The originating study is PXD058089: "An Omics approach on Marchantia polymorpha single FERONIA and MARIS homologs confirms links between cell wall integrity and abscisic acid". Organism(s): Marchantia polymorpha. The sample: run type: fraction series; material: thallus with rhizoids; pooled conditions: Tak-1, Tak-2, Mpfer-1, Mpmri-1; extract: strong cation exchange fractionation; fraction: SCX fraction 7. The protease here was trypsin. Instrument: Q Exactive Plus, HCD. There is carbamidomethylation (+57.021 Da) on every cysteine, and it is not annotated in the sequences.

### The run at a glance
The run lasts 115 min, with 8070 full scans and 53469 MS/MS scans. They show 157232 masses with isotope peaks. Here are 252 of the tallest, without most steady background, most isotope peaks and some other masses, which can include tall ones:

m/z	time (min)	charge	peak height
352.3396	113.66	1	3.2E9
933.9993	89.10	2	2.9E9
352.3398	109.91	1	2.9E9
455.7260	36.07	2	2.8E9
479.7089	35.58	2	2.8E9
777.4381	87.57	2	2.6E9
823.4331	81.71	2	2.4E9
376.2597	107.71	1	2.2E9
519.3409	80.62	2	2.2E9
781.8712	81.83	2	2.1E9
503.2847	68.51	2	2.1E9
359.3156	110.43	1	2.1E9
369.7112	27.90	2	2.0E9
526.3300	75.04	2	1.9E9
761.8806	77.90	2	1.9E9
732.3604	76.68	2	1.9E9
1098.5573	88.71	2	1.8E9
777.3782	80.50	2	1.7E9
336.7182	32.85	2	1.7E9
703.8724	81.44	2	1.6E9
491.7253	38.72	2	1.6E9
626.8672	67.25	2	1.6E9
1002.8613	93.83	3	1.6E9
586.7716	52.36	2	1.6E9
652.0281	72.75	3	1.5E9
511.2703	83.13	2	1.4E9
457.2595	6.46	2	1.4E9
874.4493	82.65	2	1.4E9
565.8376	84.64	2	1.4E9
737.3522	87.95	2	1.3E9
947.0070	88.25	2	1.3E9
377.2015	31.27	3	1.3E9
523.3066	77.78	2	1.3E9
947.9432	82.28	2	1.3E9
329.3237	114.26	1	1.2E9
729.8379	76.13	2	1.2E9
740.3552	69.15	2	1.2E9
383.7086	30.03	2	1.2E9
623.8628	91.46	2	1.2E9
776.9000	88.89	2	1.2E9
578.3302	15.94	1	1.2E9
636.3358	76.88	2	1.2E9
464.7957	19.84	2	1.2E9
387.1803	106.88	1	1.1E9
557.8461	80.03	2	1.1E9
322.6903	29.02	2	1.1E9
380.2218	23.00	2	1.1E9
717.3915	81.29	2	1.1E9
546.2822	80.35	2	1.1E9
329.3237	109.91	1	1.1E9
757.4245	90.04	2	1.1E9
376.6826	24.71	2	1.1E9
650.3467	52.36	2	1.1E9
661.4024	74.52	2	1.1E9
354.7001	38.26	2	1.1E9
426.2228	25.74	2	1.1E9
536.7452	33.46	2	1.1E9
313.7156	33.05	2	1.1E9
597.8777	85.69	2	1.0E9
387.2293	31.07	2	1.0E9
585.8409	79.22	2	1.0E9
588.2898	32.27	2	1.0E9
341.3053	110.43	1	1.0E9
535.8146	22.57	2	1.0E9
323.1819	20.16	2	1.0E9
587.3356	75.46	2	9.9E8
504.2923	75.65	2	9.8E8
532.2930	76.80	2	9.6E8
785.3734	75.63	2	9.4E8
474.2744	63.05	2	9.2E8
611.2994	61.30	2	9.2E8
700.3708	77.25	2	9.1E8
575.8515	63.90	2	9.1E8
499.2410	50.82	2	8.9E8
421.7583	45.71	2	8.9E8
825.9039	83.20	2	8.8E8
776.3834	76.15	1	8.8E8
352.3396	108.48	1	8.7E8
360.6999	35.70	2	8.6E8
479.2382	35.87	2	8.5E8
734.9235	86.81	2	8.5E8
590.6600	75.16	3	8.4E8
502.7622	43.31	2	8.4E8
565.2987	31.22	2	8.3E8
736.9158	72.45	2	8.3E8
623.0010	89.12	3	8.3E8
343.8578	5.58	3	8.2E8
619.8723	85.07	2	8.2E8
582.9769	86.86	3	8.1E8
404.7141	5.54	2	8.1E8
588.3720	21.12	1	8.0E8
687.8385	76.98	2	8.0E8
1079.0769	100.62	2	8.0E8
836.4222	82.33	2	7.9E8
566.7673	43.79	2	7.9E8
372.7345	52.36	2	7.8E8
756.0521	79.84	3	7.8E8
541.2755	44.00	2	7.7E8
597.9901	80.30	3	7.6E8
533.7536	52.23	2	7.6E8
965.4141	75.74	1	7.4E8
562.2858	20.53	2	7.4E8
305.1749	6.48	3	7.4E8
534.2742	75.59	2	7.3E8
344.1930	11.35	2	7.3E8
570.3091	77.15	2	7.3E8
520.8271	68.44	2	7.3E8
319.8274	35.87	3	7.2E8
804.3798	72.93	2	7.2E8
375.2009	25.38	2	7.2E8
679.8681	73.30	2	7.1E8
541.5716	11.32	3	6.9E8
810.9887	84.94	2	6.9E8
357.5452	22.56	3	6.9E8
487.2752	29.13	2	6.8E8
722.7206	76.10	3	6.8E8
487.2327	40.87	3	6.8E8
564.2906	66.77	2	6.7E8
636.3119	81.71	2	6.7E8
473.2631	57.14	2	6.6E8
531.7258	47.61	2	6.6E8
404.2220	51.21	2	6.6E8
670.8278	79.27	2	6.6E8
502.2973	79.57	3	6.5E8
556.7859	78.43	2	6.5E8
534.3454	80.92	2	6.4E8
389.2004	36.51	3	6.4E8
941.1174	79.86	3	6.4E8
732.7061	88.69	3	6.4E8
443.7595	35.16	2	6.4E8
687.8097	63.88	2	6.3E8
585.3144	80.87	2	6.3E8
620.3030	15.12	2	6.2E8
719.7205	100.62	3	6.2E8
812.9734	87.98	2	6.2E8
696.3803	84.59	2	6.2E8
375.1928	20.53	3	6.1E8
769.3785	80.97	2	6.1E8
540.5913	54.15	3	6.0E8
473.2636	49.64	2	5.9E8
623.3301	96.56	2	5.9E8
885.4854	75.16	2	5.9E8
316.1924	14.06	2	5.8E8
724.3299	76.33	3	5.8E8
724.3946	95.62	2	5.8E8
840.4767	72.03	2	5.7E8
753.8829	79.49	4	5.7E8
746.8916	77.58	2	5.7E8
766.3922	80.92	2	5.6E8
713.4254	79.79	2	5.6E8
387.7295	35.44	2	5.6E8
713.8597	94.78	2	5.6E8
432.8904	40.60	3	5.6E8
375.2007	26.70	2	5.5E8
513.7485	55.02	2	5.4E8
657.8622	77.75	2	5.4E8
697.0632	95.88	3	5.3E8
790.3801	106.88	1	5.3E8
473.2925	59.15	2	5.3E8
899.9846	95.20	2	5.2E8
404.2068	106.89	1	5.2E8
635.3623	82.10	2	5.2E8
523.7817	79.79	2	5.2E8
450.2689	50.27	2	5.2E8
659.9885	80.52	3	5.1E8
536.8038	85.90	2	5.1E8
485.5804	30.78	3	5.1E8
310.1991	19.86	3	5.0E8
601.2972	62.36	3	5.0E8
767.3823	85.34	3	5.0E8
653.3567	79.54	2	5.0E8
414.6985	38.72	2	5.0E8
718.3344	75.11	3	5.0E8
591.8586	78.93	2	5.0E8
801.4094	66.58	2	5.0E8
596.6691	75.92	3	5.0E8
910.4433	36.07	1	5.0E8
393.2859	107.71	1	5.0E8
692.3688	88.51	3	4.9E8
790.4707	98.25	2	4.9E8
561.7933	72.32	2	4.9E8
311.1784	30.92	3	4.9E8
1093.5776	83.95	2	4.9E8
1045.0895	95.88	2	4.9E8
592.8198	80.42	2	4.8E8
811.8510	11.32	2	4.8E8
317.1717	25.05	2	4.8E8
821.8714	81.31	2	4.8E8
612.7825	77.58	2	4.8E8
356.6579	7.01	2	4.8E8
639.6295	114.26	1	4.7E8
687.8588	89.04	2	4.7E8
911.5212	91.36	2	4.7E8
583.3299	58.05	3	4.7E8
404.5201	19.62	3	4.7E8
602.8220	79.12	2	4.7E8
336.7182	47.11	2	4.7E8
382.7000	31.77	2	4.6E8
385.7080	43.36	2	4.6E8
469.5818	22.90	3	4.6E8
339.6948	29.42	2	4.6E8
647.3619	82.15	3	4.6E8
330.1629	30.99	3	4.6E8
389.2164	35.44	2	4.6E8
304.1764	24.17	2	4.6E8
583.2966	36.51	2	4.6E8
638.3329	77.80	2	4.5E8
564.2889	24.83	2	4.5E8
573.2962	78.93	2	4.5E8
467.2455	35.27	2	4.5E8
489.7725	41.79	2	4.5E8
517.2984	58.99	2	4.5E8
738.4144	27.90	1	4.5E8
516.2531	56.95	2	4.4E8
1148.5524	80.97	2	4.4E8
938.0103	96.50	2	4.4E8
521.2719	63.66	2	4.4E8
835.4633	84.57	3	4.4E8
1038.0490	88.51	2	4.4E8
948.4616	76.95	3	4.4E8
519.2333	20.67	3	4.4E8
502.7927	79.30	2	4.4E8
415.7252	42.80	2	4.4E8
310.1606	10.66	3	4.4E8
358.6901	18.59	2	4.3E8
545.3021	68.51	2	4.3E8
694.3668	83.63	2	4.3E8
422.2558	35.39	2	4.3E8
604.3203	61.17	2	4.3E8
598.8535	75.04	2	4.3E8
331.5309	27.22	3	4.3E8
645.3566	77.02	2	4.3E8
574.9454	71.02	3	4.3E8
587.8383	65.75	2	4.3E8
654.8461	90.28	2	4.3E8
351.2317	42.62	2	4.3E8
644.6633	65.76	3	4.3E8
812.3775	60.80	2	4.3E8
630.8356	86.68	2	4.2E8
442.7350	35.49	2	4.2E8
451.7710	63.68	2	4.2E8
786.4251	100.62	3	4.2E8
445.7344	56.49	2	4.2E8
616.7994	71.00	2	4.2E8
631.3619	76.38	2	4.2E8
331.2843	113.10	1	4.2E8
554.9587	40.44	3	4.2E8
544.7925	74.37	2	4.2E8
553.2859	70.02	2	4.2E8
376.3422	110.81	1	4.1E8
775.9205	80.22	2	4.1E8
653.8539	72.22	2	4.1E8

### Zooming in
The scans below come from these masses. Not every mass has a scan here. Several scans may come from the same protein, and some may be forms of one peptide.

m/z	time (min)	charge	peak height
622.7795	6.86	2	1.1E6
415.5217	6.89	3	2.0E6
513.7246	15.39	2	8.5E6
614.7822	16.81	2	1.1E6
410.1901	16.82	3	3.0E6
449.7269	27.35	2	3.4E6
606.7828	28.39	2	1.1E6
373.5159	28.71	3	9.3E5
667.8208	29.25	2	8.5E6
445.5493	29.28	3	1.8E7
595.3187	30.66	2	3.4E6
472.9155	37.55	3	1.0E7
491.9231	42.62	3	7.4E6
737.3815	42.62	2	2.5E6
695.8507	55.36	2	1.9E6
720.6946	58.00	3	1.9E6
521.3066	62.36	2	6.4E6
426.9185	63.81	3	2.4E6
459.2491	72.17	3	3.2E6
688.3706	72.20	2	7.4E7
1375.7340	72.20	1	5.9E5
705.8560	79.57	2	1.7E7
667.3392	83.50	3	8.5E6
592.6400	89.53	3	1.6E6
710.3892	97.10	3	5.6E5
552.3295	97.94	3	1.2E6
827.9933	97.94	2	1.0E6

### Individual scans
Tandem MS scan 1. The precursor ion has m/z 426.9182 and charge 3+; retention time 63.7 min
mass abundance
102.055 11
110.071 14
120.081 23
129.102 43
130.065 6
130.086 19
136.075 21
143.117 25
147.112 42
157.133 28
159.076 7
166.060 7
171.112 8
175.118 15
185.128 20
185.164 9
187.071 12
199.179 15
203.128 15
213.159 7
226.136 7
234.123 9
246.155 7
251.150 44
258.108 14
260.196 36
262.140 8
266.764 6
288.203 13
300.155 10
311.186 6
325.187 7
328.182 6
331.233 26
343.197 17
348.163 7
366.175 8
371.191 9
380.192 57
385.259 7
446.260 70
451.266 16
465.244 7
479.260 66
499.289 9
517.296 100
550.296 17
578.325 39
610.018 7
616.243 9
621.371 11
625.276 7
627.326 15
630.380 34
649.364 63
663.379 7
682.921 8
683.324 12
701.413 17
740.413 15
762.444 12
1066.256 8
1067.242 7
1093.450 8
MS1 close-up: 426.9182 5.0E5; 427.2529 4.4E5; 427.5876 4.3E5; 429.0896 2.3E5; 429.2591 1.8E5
Assignment: no peptide assigned

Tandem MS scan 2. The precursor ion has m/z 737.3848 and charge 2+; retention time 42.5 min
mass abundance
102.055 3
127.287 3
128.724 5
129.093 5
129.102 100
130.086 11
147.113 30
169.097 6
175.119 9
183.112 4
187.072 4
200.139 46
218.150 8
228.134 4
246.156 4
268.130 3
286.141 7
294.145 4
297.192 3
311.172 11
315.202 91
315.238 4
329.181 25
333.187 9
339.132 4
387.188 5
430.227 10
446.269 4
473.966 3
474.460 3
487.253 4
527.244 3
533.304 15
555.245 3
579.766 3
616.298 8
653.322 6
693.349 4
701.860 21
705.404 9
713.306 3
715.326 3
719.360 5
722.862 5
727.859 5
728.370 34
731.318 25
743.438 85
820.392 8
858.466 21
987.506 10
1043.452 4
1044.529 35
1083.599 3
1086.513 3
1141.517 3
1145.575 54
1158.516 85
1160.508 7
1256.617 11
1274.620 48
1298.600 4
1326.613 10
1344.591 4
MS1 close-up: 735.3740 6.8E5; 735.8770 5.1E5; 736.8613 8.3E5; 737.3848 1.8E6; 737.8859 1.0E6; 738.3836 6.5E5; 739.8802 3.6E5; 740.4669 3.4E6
Assignment: AKETGEDPISLSAR
Confidence: probable
Alternative assignments: none found
Protein: cysteine--tRNA ligase (AXG93_3228s1250, A0A176WH81)
Interpreted peaks:
* 743.438 = y7
* 1145.575 = y11
* 1274.620 = y12
* 200.139 = b2
* 1044.529 = y10
* 728.370 = parent-H2O^2+
* 329.181 = b3
* 731.318 = b7
* 858.466 = y8
* 701.860 = y13^2+
* 533.304 = y5
* 311.172 = b3-H2O
* 1256.617 = y12-H2O
* 430.227 = b4
* 987.506 = y9
* 175.119 = y1
* 333.187 = y3
* 616.298 = b6
* 446.269 = y4
* 187.072 = internal-GE
* 487.253 = b5
* 246.156 = y2
* 693.349 = y13-NH3^2+
* 183.112 = b2-NH3
* 713.306 = b7-H2O
* 102.055 = immonium E

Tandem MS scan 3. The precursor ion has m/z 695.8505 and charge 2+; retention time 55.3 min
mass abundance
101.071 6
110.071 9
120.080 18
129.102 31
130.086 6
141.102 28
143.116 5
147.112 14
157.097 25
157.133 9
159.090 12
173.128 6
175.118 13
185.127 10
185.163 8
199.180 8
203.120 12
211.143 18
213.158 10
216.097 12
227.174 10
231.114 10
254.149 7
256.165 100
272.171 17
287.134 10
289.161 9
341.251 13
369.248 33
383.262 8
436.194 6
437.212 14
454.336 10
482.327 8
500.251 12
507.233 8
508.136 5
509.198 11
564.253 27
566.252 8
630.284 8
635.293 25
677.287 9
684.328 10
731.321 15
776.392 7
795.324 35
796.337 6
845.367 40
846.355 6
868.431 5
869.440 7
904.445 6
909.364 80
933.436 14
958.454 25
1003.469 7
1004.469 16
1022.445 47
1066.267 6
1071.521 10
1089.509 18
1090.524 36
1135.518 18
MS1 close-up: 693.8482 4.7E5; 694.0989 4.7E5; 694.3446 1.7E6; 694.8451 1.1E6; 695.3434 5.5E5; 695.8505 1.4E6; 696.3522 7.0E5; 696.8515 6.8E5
Assignment: GVVLLNCAGAM(ox)NR
Confidence: confident
Alternative assignments: none found
Protein: AB hydrolase-1 domain-containing protein (AXG93_4225s1090, A0A176WU22)
Interpreted peaks:
* 256.165 = b3
* 909.364 = y8
* 1022.445 = y9
* 845.367 = y8-CH4SO
* 795.324 = y7
* 369.248 = b4
* 129.102 = a2
* 564.253 = y5
* 157.097 = b2
* 958.454 = y9-CH4SO
* 635.293 = y6
* 1135.518 = y10
* 731.321 = y7-CH4SO
* 341.251 = a4
* 175.118 = y1
* 454.336 = a5
* 227.174 = internal-LL
* 213.158 = internal-VL
* 289.161 = y2
* 199.180 = internal-LL-CO
* 185.163 = internal-VL-CO
* 482.327 = b5
* 507.233 = y4
* 436.194 = y3

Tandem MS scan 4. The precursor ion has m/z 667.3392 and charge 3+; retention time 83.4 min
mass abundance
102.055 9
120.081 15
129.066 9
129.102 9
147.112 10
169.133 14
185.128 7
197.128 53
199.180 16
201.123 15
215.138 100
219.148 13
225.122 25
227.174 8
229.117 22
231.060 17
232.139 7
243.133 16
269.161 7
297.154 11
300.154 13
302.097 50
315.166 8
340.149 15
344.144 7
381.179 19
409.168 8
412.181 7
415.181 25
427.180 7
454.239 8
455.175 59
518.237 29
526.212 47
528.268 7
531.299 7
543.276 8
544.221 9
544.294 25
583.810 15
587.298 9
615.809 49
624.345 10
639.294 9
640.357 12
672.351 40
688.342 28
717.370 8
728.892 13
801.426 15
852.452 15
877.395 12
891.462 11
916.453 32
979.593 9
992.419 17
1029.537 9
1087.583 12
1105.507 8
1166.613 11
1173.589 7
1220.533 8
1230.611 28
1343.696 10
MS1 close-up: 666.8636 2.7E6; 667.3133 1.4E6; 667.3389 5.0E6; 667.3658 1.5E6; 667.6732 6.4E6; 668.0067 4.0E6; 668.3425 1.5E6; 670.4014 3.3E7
Assignment: EIDDALLGGSIDIAVHSM(ox)K
Confidence: confident
Alternative assignments: none found
Protein: Porphobilinogen deaminase, chloroplastic (AXG93_3384s1810, A0A176WF11)
Interpreted peaks:
* 215.138 = a2
* 455.175 = b4-H2O
* 302.097 = internal-DDA
* 615.809 = y12^2+
* 526.212 = b5-H2O
* 672.351 = y13^2+
* 916.453 = y8
* 518.237 = y4
* 688.342 = y6
* 1230.611 = y12
* 225.122 = b2-H2O
* 415.181 = internal-IDDA
* 229.117 = internal-ID
* 381.179 = y3
* 231.060 = internal-DD
* 199.180 = internal-LL-CO
* 243.133 = b2
* 340.149 = b3-H2O
* 201.123 = internal-SI
* 583.810 = y12-CH4SO^2+
* 801.426 = y7
* 852.452 = y8-CH4SO
* 300.154 = y5-H2O^2+
* 728.892 = y14^2+
* 1166.613 = y12-CH4SO
* 624.345 = y6-CH4SO
* 147.112 = y1
* 1343.696 = y13
* 587.298 = y11^2+
* 639.294 = b6-H2O
* 102.055 = a1
* 544.221 = b5
* 129.102 = y1-H2O
* 1029.537 = y9
* 315.166 = internal-LGGS
* 227.174 = internal-LL
* 454.239 = y4-CH4SO
* 1173.589 = y11
* 185.128 = internal-AL
* 344.144 = internal-IDD

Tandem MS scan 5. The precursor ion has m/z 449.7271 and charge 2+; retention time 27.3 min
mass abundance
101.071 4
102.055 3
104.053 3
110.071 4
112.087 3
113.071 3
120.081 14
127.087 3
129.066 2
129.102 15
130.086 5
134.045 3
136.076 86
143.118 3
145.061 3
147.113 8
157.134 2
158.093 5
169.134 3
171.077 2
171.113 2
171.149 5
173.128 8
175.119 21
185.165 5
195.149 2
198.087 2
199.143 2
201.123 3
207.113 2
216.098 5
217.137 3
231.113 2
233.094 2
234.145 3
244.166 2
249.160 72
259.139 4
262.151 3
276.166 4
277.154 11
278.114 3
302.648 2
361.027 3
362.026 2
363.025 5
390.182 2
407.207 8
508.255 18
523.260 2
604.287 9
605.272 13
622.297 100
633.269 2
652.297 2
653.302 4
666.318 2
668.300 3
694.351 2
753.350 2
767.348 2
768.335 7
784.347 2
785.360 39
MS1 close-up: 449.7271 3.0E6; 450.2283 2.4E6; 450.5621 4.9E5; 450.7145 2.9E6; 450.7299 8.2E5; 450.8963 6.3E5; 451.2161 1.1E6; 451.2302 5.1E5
Assignment: LYNTMTR
Confidence: confident
Alternative assignments: none found
Protein: cysteine--tRNA ligase (AXG93_3228s1250, A0A176WH81)
Interpreted peaks:
* 622.297 = y5
* 136.076 = immonium Y
* 249.160 = a2
* 785.360 = y6
* 175.119 = y1
* 508.255 = y4
* 605.272 = b5-H2O
* 277.154 = b2
* 604.287 = y5-H2O
* 407.207 = y3
* 768.335 = y6-NH3
* 216.098 = internal-NT
* 158.093 = y1-NH3
* 276.166 = y2
* 104.053 = immonium M
* 278.114 = internal-YN
* 112.087 = immonium R-NH3
* 767.348 = y6-H2O
* 198.087 = internal-NT-H2O
* 390.182 = y3-NH3
* 233.094 = internal-TM
* 302.648 = y5-H2O^2+

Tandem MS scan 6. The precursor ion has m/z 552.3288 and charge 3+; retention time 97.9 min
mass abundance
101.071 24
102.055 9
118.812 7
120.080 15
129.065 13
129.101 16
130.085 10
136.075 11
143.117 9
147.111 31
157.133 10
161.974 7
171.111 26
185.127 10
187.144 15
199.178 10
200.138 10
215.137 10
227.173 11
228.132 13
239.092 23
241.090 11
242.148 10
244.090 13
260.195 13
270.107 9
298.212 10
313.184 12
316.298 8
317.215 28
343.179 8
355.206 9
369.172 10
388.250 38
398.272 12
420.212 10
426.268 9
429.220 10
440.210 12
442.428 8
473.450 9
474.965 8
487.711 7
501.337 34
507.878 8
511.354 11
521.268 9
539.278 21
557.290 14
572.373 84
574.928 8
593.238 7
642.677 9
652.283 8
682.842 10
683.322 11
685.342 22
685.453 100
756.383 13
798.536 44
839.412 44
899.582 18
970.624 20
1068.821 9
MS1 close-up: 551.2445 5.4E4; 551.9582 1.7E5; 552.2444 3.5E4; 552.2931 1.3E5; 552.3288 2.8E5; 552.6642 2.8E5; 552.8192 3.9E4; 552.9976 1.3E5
Assignment: LGEGTVQATLLALAGLK
Confidence: confident
Alternative assignments: none found
Protein: Porphobilinogen deaminase, chloroplastic (AXG93_3384s1810, A0A176WF11)
Interpreted peaks:
* 685.453 = y7
* 572.373 = y6
* 839.412 = b9-H2O
* 798.536 = y8
* 388.250 = y4
* 501.337 = y5
* 147.111 = y1
* 317.215 = y3
* 171.111 = b2
* 101.071 = immonium Q
* 685.342 = b7
* 539.278 = b6-H2O
* 970.624 = y10
* 899.582 = y9
* 129.101 = y1-H2O
* 187.144 = internal-TL-CO
* 557.290 = b6
* 756.383 = b8
* 129.065 = internal-AG
* 244.090 = internal-GEG
* 260.195 = y2
* 228.132 = internal-VQ
* 440.210 = b5-H2O
* 313.184 = internal-ALAG
* 227.173 = internal-LL
* 215.137 = internal-TL
* 157.133 = internal-LA-CO
* 242.148 = internal-LAG
* 199.178 = internal-LL-CO
* 185.127 = internal-LA
* 298.212 = internal-LLA
* 130.085 = y1-NH3
* 200.138 = internal-VQ-CO
* 143.117 = a2
* 102.055 = immonium E

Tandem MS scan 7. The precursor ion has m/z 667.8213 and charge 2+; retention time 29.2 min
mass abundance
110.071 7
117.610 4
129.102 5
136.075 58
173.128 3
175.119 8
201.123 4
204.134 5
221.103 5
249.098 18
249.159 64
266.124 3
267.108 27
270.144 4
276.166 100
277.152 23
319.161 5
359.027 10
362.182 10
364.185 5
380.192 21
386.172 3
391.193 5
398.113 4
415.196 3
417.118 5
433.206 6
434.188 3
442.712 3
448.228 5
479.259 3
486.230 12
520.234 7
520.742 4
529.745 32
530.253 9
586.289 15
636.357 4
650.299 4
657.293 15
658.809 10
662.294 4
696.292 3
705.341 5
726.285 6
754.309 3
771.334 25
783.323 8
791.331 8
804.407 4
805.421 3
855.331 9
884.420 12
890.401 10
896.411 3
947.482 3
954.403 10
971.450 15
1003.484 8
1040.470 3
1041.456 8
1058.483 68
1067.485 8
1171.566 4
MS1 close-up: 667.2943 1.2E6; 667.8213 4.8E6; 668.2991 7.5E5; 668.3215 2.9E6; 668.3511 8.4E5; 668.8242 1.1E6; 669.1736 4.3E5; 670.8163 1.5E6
Assignment: YLSSLNHEDTR
Confidence: confident
Alternative assignments: none found
Protein: Porphobilinogen deaminase, chloroplastic (AXG93_3384s1810, A0A176WF11)
Interpreted peaks:
* 276.166 = y2
* 1058.483 = y9
* 249.159 = a2
* 136.075 = immonium Y
* 529.745 = y9^2+
* 771.334 = y6
* 277.152 = b2
* 971.450 = y8
* 657.293 = y5
* 586.289 = y10^2+
* 884.420 = y7
* 486.230 = y8^2+
* 658.809 = parent-H2O^2+
* 175.119 = y1
* 1041.456 = b9-H2O
* 520.234 = y4
* 110.071 = immonium H
* 433.206 = b4-H2O
* 391.193 = y3
* 364.185 = b3
* 520.742 = y9-H2O^2+
* 1171.566 = y10
* 201.123 = internal-LS
* 754.309 = y6-NH3
* 1040.470 = y9-H2O
* 173.128 = internal-LS-CO
* 442.712 = y7^2+
* 386.172 = y6^2+
Likely also present: EHLVESGM(ox)EMR [z=2] - b2 267.108, b3 380.192, b4 479.259, y6 726.285, y7 855.331, y8 954.403, y9 1067.485

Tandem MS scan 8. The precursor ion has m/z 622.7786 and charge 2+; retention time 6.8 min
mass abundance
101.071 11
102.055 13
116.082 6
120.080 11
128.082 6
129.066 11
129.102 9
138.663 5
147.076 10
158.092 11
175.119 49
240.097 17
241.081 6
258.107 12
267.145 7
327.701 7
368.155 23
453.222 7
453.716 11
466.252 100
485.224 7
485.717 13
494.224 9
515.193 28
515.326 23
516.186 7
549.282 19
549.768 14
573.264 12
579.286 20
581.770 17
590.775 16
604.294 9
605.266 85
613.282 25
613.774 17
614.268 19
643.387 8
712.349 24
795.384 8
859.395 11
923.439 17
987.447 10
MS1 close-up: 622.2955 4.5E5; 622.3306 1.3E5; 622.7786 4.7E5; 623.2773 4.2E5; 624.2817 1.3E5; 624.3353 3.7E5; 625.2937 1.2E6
Assignment: EQQM(ox)VM(ox)PGHR
Confidence: confident
Alternative assignments: none found
Protein: Translocon Sec61/SecY plug domain-containing protein (AXG93_3256s1600, A0A176VKI9)
Interpreted peaks:
* 466.252 = y4
* 175.119 = y1
* 515.193 = b4-H2O
* 613.282 = y5
* 712.349 = y6
* 368.155 = b3-H2O
* 614.268 = parent-NH3^2+
* 613.774 = parent-H2O^2+
* 240.097 = b2-H2O
* 590.775 = parent-CH4SO^2+
* 485.717 = y8-NH3^2+
* 102.055 = a1
* 258.107 = b2
* 859.395 = y7
* 101.071 = immonium Q
* 158.092 = y1-NH3
* 987.447 = y8
* 494.224 = y8^2+
* 795.384 = y7-CH4SO
* 516.186 = b4-NH3
* 241.081 = b2-NH3

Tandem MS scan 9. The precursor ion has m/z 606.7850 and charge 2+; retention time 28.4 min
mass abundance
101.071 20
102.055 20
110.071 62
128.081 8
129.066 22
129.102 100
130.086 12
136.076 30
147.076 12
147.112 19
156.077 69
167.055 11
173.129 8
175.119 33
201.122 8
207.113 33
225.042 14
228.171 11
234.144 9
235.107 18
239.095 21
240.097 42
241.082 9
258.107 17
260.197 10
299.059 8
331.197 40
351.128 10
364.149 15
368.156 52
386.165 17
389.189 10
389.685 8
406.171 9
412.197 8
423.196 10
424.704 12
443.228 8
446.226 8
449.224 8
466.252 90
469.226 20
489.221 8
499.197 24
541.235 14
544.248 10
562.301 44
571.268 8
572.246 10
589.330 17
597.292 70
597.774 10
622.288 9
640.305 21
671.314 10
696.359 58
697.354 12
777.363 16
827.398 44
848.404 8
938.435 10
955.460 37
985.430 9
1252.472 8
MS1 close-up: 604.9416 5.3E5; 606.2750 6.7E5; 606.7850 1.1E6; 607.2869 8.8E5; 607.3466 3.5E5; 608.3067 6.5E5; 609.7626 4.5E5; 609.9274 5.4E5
Relative to scan 8, this peptide measures about 31.99 Da lighter. The peaks in common include scan 8's b2, y1 and y4. Moved by the same mass: that scan's y7 to 827.398, y8 to 955.460.
Assignment: EQQMVMPGHR
Confidence: confident
Alternative assignments: none found
Protein: Translocon Sec61/SecY plug domain-containing protein (AXG93_3256s1600, A0A176VKI9)
Interpreted peaks:
* 466.252 = y4
* 597.292 = y5
* 110.071 = immonium H
* 696.359 = y6
* 368.156 = b3-H2O
* 827.398 = y7
* 240.097 = b2-H2O
* 955.460 = y8
* 175.119 = y1
* 499.197 = b4-H2O
* 102.055 = a1
* 101.071 = immonium Q
* 258.107 = b2
* 386.165 = b3
* 597.774 = parent-H2O^2+
* 938.435 = y8-NH3
* 241.082 = b2-NH3
* 449.224 = y4-NH3

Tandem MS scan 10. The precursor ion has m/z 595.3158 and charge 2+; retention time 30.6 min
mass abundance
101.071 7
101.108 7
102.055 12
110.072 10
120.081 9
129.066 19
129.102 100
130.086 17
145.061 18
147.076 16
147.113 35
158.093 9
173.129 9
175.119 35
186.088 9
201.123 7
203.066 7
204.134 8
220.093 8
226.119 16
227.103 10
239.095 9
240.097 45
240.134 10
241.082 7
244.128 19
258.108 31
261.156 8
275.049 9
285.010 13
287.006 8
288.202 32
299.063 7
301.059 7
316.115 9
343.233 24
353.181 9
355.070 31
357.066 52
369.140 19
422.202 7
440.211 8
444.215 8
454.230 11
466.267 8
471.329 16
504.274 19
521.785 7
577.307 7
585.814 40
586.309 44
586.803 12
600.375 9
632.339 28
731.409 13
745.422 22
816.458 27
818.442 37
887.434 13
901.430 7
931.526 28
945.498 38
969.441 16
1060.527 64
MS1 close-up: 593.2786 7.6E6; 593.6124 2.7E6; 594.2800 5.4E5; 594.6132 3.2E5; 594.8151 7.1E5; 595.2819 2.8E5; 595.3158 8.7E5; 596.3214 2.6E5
Assignment: KDEALQSELR selected as M+1
Confidence: confident
Alternative assignments: none found
Protein: cysteine--tRNA ligase (AXG93_3228s1250, A0A176WH81)
Interpreted peaks:
* 1060.527 = y9
* 586.309 = parent-NH3^2+
* 585.814 = parent-H2O^2+
* 945.498 = y8
* 175.119 = y1
* 288.202 = y2
* 632.339 = y5
* 816.458 = y7
* 745.422 = y6
* 504.274 = y4
* 244.128 = b2
* 226.119 = b2-H2O
* 102.055 = immonium E
* 227.103 = b2-NH3
* 158.093 = y1-NH3
* 316.115 = internal-DEA
* 444.215 = b4
* 901.430 = b8
* 101.108 = a1
* 101.071 = immonium Q

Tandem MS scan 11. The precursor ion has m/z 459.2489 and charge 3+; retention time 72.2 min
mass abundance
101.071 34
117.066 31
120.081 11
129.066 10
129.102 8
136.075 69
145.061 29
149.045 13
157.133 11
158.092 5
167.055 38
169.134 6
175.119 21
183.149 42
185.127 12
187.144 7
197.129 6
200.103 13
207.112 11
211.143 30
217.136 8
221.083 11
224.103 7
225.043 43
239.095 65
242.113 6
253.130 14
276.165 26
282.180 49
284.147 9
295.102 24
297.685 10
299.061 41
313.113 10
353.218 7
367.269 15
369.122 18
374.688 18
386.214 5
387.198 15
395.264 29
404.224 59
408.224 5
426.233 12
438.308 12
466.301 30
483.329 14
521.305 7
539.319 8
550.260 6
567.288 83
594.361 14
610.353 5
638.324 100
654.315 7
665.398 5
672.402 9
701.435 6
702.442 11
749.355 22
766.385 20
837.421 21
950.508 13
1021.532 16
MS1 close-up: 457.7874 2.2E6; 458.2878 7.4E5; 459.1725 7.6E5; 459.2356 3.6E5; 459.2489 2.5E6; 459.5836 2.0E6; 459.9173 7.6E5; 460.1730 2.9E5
Assignment: GSPLALAQAYQTR
Confidence: confident
Alternative assignments: none found
Protein: Porphobilinogen deaminase, chloroplastic (AXG93_3384s1810, A0A176WF11)
Interpreted peaks:
* 638.324 = y5
* 567.288 = y4
* 136.075 = immonium Y
* 404.224 = y3
* 282.180 = internal-PLA
* 183.149 = internal-PL-CO
* 101.071 = immonium Q
* 117.066 = a2
* 211.143 = internal-PL
* 466.301 = internal-PLALA
* 395.264 = internal-PLAL
* 145.061 = b2
* 276.165 = y2
* 749.355 = y6-NH3
* 837.421 = y7
* 175.119 = y1
* 766.385 = y6
* 374.688 = y6-H2O^2+
* 1021.532 = y9
* 387.198 = y3-NH3
* 594.361 = internal-PLALAQ
* 200.103 = internal-AQ
* 950.508 = y8
* 426.233 = b5
* 185.127 = internal-LA
* 157.133 = internal-LA-CO
* 284.147 = y4^2+
* 539.319 = b6
* 521.305 = b6-H2O
* 224.103 = b3-H2O
* 550.260 = y4-NH3
* 242.113 = b3
* 158.092 = y1-NH3
* 386.214 = y3-H2O
* 610.353 = b7
* 408.224 = b5-H2O

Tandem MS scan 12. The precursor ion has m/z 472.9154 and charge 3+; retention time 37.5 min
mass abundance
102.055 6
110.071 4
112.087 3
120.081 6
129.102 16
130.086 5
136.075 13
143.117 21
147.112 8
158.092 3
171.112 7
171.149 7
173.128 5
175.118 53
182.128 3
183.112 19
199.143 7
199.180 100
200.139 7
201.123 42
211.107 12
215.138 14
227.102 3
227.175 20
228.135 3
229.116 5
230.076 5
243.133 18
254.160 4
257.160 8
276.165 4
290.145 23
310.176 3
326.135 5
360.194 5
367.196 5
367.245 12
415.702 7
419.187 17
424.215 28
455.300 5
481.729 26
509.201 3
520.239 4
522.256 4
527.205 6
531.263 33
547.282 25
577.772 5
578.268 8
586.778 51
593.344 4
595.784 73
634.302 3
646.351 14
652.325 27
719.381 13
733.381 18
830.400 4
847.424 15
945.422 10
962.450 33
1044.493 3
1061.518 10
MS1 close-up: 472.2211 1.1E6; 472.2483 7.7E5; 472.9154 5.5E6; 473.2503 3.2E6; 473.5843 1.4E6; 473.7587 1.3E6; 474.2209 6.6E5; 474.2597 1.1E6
Assignment: IIEVDNSVKEDR
Confidence: confident
Alternative assignments: none found
Protein: Translocon Sec61/SecY plug domain-containing protein (AXG93_3256s1600, A0A176VKI9)
Interpreted peaks:
* 199.180 = a2
* 595.784 = y10^2+
* 175.118 = y1
* 586.778 = y10-H2O^2+
* 201.123 = internal-EV-CO
* 531.263 = y9^2+
* 962.450 = y8
* 424.215 = y7^2+
* 652.325 = y11^2+
* 481.729 = y8^2+
* 547.282 = y4
* 290.145 = y2
* 227.175 = b2
* 243.133 = internal-IE
* 733.381 = y6
* 419.187 = y3
* 847.424 = y7
* 646.351 = y5
* 215.138 = internal-IE-CO
* 211.107 = internal-EV-H2O
* 945.422 = y8-NH3
* 1061.518 = y9
* 415.702 = y7-NH3^2+
* 102.055 = immonium E
* 229.116 = internal-EV
* 367.196 = y6^2+
* 230.076 = internal-DN
* 522.256 = y9-H2O^2+
* 830.400 = y7-NH3
* 158.092 = y1-NH3
* 112.087 = immonium R-NH3
* 1044.493 = y9-NH3

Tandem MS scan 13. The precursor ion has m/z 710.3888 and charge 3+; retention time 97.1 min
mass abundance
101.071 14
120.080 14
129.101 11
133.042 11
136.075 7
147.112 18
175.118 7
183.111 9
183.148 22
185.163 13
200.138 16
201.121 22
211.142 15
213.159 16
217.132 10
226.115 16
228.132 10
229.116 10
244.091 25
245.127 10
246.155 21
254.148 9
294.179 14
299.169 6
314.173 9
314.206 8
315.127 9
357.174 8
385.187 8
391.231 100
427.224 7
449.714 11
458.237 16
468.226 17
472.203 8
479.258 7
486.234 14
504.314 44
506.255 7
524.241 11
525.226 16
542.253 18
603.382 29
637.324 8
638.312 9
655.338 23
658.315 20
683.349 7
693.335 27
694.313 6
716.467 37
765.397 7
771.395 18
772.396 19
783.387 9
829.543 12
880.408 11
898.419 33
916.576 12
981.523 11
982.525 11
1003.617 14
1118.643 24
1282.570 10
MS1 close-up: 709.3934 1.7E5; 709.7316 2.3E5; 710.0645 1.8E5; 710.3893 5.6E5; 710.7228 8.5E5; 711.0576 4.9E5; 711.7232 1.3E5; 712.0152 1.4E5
Assignment: QVAQDIQDLDSSLLVLPFK
Confidence: confident
Alternative assignments: none found
Protein: AB hydrolase-1 domain-containing protein (AXG93_4225s1090, A0A176WU22)
Interpreted peaks:
* 391.231 = y3
* 504.314 = y4
* 716.467 = y6
* 898.419 = b8
* 603.382 = y5
* 244.091 = internal-QD
* 1118.643 = y10
* 655.338 = b6
* 183.148 = internal-LP-CO
* 201.121 = internal-SL
* 542.253 = b5
* 147.112 = y1
* 525.226 = b5-NH3
* 213.159 = internal-LV
* 200.138 = a2
* 211.142 = internal-LP
* 101.071 = a1
* 294.179 = y2
* 1003.617 = y9
* 120.080 = immonium F
* 185.163 = internal-LV-CO
* 829.543 = y7
* 916.576 = y8
* 880.408 = b8-H2O
* 129.101 = y1-H2O
* 524.241 = b5-H2O
* 217.132 = internal-PF-CO
* 1282.570 = b12-H2O
* 229.116 = internal-DI
* 228.132 = b2
* 245.127 = internal-PF
* 638.312 = b6-NH3
* 783.387 = b7
* 315.127 = internal-AQD
* 183.111 = internal-SL-H2O
* 472.203 = internal-DIQD
* 357.174 = internal-QDI
* 637.324 = b6-H2O
* 314.206 = internal-SLL
* 427.224 = b4
* 299.169 = b3

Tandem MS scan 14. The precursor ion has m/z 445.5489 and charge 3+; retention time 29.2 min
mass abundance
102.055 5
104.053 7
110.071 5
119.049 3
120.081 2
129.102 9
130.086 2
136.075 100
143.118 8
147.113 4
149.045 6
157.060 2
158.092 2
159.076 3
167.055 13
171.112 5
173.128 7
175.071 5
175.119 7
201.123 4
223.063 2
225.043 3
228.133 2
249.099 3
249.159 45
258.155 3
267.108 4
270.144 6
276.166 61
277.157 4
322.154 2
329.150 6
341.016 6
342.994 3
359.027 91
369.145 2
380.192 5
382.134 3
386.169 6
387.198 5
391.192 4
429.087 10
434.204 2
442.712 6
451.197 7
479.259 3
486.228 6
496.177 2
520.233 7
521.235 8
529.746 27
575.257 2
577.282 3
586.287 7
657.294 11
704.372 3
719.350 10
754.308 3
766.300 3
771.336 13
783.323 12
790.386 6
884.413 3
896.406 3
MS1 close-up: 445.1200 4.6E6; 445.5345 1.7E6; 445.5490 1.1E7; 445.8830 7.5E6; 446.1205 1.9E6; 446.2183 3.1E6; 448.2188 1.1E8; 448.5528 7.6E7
The same neutral mass as scan 7, at another charge and at about the same time. Shared peaks include scan 7's y5, y6, y6^2+, y7, y7^2+, y8^2+, y9^2+ and y10^2+.
Assignment: YLSSLNHEDTR
Confidence: confident
Alternative assignments: none found
Protein: Porphobilinogen deaminase, chloroplastic (AXG93_3384s1810, A0A176WF11)
Interpreted peaks:
* 136.075 = immonium Y
* 276.166 = y2
* 249.159 = a2
* 529.746 = y9^2+
* 771.336 = y6
* 657.294 = y5
* 521.235 = b9-H2O^2+
* 520.233 = y4
* 173.128 = internal-LS-CO
* 175.119 = y1
* 586.287 = y10^2+
* 386.169 = y6^2+
* 442.712 = y7^2+
* 329.150 = y5^2+
* 486.228 = y8^2+
* 110.071 = immonium H
* 102.055 = immonium E
* 175.071 = internal-SS
* 201.123 = internal-LS
* 277.157 = b2
* 267.108 = internal-HE
* 391.192 = y3
* 754.308 = y6-NH3
* 382.134 = internal-HED
* 577.282 = y10-H2O^2+
* 258.155 = y2-H2O
* 249.099 = internal-HE-H2O
* 884.413 = y7
* 157.060 = internal-SS-H2O
* 434.204 = y7-NH3^2+
* 228.133 = internal-LN
* 158.092 = y1-NH3
* 496.177 = internal-NHED

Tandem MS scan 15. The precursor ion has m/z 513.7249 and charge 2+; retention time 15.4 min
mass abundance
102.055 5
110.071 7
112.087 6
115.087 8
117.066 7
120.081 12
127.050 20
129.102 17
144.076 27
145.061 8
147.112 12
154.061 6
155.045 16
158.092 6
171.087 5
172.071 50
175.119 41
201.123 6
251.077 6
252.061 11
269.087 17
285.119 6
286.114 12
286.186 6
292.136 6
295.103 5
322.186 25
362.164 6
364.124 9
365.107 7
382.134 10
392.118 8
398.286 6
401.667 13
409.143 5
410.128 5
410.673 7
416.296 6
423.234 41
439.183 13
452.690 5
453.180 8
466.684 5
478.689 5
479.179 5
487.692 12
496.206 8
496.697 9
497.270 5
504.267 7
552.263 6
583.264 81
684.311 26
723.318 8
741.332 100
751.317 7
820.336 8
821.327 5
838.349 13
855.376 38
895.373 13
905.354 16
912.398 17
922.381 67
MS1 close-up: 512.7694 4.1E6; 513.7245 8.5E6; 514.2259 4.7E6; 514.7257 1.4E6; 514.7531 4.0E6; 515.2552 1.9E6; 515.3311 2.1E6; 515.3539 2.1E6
Assignment: NGNGTCTFR
Confidence: confident
Alternative assignments: none found
Protein: Porphobilinogen deaminase, chloroplastic (AXG93_3384s1810, A0A176WF11)
Interpreted peaks:
* 741.332 = y6
* 583.264 = y4
* 172.071 = b2
* 423.234 = y3
* 175.119 = y1
* 855.376 = y7
* 144.076 = a2
* 684.311 = y5
* 322.186 = y2
* 912.398 = y8
* 269.087 = b3-NH3
* 155.045 = b2-NH3
* 895.373 = y8-NH3
* 838.349 = y7-NH3
* 120.081 = immonium F
* 286.114 = b3
* 723.318 = y6-H2O
* 112.087 = immonium R-NH3
* 154.061 = b2-H2O
* 362.164 = y6-H2O^2+
* 292.136 = y4^2+
* 158.092 = y1-NH3

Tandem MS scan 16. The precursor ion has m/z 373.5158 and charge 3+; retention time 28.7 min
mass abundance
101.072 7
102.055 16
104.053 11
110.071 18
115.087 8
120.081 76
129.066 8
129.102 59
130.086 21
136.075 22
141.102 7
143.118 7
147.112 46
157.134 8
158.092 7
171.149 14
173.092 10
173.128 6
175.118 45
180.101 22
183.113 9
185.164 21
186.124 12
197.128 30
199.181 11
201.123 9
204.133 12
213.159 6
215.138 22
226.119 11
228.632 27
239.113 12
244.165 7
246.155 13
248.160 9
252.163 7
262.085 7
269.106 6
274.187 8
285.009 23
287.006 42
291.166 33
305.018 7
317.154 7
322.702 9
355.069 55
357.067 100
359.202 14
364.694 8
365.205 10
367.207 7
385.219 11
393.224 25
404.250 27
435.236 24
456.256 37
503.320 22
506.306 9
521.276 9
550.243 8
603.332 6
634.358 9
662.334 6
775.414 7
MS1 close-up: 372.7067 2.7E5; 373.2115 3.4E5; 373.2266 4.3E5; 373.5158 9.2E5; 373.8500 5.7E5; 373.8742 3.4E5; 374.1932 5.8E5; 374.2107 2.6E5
Assignment: LMNDLM(ox)HTK
Confidence: likely
Alternative assignments: LM(ox)NDLMHTK [unlikely]
Same sequence; the site is what is uncertain.
Protein: cysteine--tRNA ligase (AXG93_3228s1250, A0A176WH81)
Interpreted peaks (top candidate):
* 129.102 = y1-H2O
* 147.112 = y1
* 130.086 = y1-NH3
* 110.071 = immonium H
* 104.053 = immonium M
* 385.219 = y3
* 248.160 = y2
* 367.207 = y3-H2O

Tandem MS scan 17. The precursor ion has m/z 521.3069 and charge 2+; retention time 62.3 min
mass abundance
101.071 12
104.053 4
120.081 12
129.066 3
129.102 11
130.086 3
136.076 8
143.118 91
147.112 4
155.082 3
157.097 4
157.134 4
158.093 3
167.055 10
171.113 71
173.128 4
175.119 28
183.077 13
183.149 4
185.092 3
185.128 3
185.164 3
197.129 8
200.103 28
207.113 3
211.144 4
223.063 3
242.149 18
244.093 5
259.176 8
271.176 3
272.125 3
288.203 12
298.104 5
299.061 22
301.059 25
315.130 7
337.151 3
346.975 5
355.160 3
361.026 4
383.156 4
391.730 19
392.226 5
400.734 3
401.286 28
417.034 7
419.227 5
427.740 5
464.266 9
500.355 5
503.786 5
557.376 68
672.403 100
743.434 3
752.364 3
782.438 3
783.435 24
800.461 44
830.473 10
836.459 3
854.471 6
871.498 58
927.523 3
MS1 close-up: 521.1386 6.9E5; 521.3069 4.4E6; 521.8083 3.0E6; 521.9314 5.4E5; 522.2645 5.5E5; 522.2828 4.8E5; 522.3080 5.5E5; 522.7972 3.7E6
Assignment: GLAQDGVLLR
Confidence: confident
Alternative assignments: none found
Protein: AB hydrolase-1 domain-containing protein (AXG93_4225s1090, A0A176WU22)
Interpreted peaks:
* 672.403 = y6
* 143.118 = a2
* 171.113 = b2
* 557.376 = y5
* 871.498 = y8
* 800.461 = y7
* 200.103 = internal-AQ
* 401.286 = y3
* 175.119 = y1
* 783.435 = y7-NH3
* 391.730 = y7-H2O^2+
* 242.149 = b3
* 288.203 = y2
* 101.071 = immonium Q
* 129.102 = internal-GV-CO
* 315.130 = internal-AQD
* 854.471 = y8-NH3
* 500.355 = y4
* 244.093 = internal-QD
* 427.740 = y8-NH3^2+
* 157.097 = internal-GV
* 157.134 = internal-LA-CO
* 400.734 = y7^2+
* 271.176 = y2-NH3
* 185.128 = internal-LA
* 272.125 = internal-DGV
* 158.093 = y1-NH3

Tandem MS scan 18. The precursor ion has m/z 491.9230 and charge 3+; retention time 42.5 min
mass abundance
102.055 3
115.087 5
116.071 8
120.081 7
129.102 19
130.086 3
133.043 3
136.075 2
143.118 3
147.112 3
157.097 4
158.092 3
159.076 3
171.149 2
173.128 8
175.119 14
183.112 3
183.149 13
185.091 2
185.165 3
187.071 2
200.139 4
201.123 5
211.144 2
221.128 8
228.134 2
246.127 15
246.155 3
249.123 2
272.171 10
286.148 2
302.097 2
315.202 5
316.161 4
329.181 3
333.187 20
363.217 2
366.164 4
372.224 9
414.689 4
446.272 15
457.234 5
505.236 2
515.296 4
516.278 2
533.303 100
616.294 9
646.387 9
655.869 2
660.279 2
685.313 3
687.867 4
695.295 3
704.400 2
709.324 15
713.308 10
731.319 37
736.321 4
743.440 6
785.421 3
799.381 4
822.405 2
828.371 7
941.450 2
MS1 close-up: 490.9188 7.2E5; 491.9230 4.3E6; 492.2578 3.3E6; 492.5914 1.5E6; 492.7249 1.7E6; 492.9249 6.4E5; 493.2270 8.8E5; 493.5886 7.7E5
The same neutral mass as scan 2, at another charge and at about the same time. The peaks in common include that scan's b6, b7, y1, y2, y3, y4, y5 and y7.
Assignment: AKETGEDPISLSAR
Confidence: confident
Alternative assignments: none found
Protein: cysteine--tRNA ligase (AXG93_3228s1250, A0A176WH81)
Interpreted peaks:
* 533.303 = y5
* 731.319 = b7
* 333.187 = y3
* 446.272 = y4
* 175.119 = y1
* 183.149 = internal-PI-CO
* 713.308 = b7-H2O
* 616.294 = b6
* 372.224 = y7^2+
* 646.387 = y6
* 173.128 = internal-IS-CO
* 828.371 = b8
* 743.440 = y7
* 201.123 = internal-IS
* 200.139 = b2
* 366.164 = b7^2+
* 414.689 = b8^2+
* 316.161 = y3-NH3
* 515.296 = y5-H2O
* 183.112 = b2-NH3
* 159.076 = internal-TG
* 246.155 = y2
* 158.092 = y1-NH3
* 102.055 = immonium E
* 329.181 = b3
* 187.071 = internal-GE
* 941.450 = b9
* 211.144 = internal-PI
* 302.097 = internal-GED
* 516.278 = y5-NH3
* 363.217 = y7-H2O^2+

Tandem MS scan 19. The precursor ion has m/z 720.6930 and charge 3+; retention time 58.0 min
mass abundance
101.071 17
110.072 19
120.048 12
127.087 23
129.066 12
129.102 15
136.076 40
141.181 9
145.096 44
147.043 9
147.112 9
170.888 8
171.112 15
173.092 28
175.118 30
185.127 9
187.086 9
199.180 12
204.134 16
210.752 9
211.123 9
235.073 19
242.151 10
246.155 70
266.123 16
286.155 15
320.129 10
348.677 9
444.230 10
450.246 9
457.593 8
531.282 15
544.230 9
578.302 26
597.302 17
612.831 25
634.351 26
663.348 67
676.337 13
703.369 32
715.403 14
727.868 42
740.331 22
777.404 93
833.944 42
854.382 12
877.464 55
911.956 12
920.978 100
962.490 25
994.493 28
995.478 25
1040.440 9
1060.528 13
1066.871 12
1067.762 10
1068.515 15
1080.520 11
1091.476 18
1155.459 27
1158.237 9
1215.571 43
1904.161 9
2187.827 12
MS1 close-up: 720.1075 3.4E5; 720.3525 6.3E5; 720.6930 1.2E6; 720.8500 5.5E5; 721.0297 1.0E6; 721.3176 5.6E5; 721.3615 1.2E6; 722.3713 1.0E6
Assignment: TAM(ox)SSLVEPNRNEALAVDAR
Confidence: confident
Alternative assignments: none found
Protein: DNA topoisomerase (Mp_1g10070, A0AAF6ANI0)
Interpreted peaks:
* 920.978 = y17^2+
* 777.404 = y14^2+
* 246.155 = y2
* 663.348 = y12^2+
* 877.464 = y16^2+
* 145.096 = a2
* 833.944 = y15^2+
* 727.868 = y13^2+
* 175.118 = y1
* 173.092 = b2
* 994.493 = y18^2+
* 962.490 = y18-CH4SO^2+
* 235.073 = internal-M(ox)S
* 171.112 = internal-AV
* 531.282 = y5
* 715.403 = y7
* 320.129 = b3
* 185.127 = internal-AL

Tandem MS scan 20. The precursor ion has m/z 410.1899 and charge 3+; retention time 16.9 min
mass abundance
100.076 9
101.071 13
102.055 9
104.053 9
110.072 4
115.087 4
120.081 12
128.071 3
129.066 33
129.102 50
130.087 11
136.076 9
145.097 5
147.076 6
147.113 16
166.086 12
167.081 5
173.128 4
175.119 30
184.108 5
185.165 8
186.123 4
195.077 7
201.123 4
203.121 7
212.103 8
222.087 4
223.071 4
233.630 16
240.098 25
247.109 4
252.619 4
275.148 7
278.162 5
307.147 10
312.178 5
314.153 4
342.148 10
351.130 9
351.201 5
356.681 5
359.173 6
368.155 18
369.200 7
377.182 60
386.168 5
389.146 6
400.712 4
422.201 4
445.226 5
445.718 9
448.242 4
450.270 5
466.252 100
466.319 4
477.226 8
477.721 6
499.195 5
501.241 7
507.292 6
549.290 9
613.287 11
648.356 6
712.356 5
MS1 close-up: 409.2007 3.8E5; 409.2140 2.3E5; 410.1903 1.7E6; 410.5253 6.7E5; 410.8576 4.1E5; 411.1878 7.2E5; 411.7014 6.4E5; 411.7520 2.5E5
Compared with scan 8, this peptide measures about 15.99 Da lighter. Shared peaks include scan 8's y1, y4, y5 and y6.
Assignment: EQQMVM(ox)PGHR
Confidence: confident
Alternative assignments: none found
Protein: Translocon Sec61/SecY plug domain-containing protein (AXG93_3256s1600, A0A176VKI9)
Interpreted peaks:
* 466.252 = y4
* 175.119 = y1
* 240.098 = b2-H2O
* 368.155 = b3-H2O
* 233.630 = y4^2+
* 101.071 = immonium Q
* 613.287 = y5
* 307.147 = y5^2+
* 102.055 = a1
* 104.053 = immonium M
* 549.290 = y5-CH4SO
* 369.200 = y3
* 275.148 = y5-CH4SO^2+
* 359.173 = internal-QMV
* 477.721 = y8-NH3^2+
* 648.356 = y6-CH4SO
* 386.168 = b3
* 356.681 = y6^2+
* 712.356 = y6
* 499.195 = b4-H2O
* 312.178 = y2
* 110.072 = immonium H
* 422.201 = y7^2+
* 448.242 = y4-H2O

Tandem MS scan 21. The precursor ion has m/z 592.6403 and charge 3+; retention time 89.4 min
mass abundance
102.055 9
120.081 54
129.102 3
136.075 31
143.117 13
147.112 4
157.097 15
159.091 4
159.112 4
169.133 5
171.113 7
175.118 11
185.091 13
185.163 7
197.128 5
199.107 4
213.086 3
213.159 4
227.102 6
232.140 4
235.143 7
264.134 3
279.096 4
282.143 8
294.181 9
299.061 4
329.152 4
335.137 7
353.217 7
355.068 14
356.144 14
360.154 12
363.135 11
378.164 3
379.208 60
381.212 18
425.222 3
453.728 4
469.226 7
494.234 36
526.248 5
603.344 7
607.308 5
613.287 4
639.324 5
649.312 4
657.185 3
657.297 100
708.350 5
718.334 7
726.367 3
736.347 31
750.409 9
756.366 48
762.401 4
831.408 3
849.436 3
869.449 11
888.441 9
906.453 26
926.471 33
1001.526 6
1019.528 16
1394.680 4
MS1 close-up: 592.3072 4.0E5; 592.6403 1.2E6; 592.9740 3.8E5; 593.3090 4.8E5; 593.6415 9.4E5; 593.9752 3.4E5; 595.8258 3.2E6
Assignment: SPPVPEEIGLVYDFGR selected as M+1
Confidence: confident
Alternative assignments: none found
Protein: NADH dehydrogenase [ubiquinone] 1 beta subcomplex subunit 9 (Mp_1g26810, A0AAF6AUN0)
Interpreted peaks:
* 657.297 = y5
* 379.208 = y3
* 120.081 = immonium F
* 756.366 = y6
* 494.234 = y4
* 926.471 = y8
* 136.075 = immonium Y
* 736.347 = b7
* 906.453 = b9
* 381.212 = b4
* 1019.528 = b10
* 157.097 = a2
* 356.144 = internal-PEE
* 143.117 = internal-IG-CO
* 185.091 = b2
* 175.118 = y1
* 869.449 = y7
* 294.181 = internal-PPV
* 102.055 = immonium E
* 888.441 = b9-H2O
* 282.143 = b3
* 185.163 = internal-LV-CO
* 171.113 = internal-IG
* 353.217 = a4
* 469.226 = internal-PEEI
* 718.334 = b7-H2O
* 227.102 = internal-PE
* 1001.526 = b10-H2O
* 607.308 = b6
* 197.128 = internal-PV
* 526.248 = internal-PEEIG
* 169.133 = internal-PV-CO
* 708.350 = a7
* 329.152 = y5^2+
* 213.159 = internal-LV
* 199.107 = internal-PE-CO
* 232.140 = y2
* 649.312 = internal-PPVPEE
* 1394.680 = y12
* 279.096 = internal-YD
* 849.436 = b8
* 378.164 = internal-VYD
* 264.134 = b3-H2O

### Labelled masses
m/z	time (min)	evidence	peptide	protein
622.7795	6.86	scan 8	EQQM(ox)VM(ox)PGHR	Translocon Sec61/SecY plug domain-containing protein (A0A176VKI9)
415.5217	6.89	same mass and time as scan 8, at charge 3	EQQM(ox)VM(ox)PGHR	Translocon Sec61/SecY plug domain-containing protein (A0A176VKI9)
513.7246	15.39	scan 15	NGNGTCTFR	Porphobilinogen deaminase, chloroplastic (A0A176WF11)
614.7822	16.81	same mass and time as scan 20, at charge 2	EQQMVM(ox)PGHR	Translocon Sec61/SecY plug domain-containing protein (A0A176VKI9)
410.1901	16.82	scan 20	EQQMVM(ox)PGHR	Translocon Sec61/SecY plug domain-containing protein (A0A176VKI9)
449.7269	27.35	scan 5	LYNTMTR	cysteine--tRNA ligase (A0A176WH81)
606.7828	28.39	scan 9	EQQMVMPGHR	Translocon Sec61/SecY plug domain-containing protein (A0A176VKI9)
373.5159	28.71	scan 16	LMNDLM(ox)HTK (site uncertain)	cysteine--tRNA ligase (A0A176WH81)
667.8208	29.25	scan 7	YLSSLNHEDTR	Porphobilinogen deaminase, chloroplastic (A0A176WF11)
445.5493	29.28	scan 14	YLSSLNHEDTR	Porphobilinogen deaminase, chloroplastic (A0A176WF11)
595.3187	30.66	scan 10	KDEALQSELR selected as M+1	cysteine--tRNA ligase (A0A176WH81)
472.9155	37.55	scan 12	IIEVDNSVKEDR	Translocon Sec61/SecY plug domain-containing protein (A0A176VKI9)
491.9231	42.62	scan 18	AKETGEDPISLSAR	cysteine--tRNA ligase (A0A176WH81)
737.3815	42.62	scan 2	AKETGEDPISLSAR	cysteine--tRNA ligase (A0A176WH81)
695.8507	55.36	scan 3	GVVLLNCAGAM(ox)NR	AB hydrolase-1 domain-containing protein (A0A176WU22)
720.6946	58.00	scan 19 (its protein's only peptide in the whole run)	TAM(ox)SSLVEPNRNEALAVDAR	DNA topoisomerase (A0AAF6ANI0) (rests on one peptide)
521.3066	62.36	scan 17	GLAQDGVLLR	AB hydrolase-1 domain-containing protein (A0A176WU22)
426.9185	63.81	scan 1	unlabelled	-
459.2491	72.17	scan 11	GSPLALAQAYQTR	Porphobilinogen deaminase, chloroplastic (A0A176WF11)
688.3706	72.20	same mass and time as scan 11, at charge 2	GSPLALAQAYQTR	Porphobilinogen deaminase, chloroplastic (A0A176WF11)
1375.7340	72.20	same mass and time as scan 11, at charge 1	GSPLALAQAYQTR	Porphobilinogen deaminase, chloroplastic (A0A176WF11)
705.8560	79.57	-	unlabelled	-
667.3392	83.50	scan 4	EIDDALLGGSIDIAVHSM(ox)K	Porphobilinogen deaminase, chloroplastic (A0A176WF11)
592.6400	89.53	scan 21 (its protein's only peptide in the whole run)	SPPVPEEIGLVYDFGR selected as M+1	NADH dehydrogenase [ubiquinone] 1 beta subcomplex subunit 9 (A0AAF6AUN0) (rests on one peptide)
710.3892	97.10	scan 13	QVAQDIQDLDSSLLVLPFK	AB hydrolase-1 domain-containing protein (A0A176WU22)
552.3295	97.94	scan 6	LGEGTVQATLLALAGLK	Porphobilinogen deaminase, chloroplastic (A0A176WF11)
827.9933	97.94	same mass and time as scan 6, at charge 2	LGEGTVQATLLALAGLK	Porphobilinogen deaminase, chloroplastic (A0A176WF11)

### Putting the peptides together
- Scans 2, 5, 10, 16 and 18: 4 peptides of cysteine--tRNA ligase (AXG93_3228s1250, A0A176WH81). These scans cover residues 98-114, 182-195 and 482-490 of its 616 residues.
- Scans 3, 13 and 17: 3 peptides of AB hydrolase-1 domain-containing protein (AXG93_4225s1090, A0A176WU22). These scans cover residues 201-219, 333-345 and 347-356 of its 514 residues.
- Scans 4, 6, 7, 11, 14 and 15: 5 peptides of Porphobilinogen deaminase, chloroplastic (AXG93_3384s1810, A0A176WF11). These scans cover residues 102-114, 159-177, 253-269, 309-319 and 347-355 of its 404 residues.
- Scans 8, 9, 12 and 20: 2 peptides of Translocon Sec61/SecY plug domain-containing protein (AXG93_3256s1600, A0A176VKI9). These scans cover residues 102-113 and 400-409 of its 478 residues.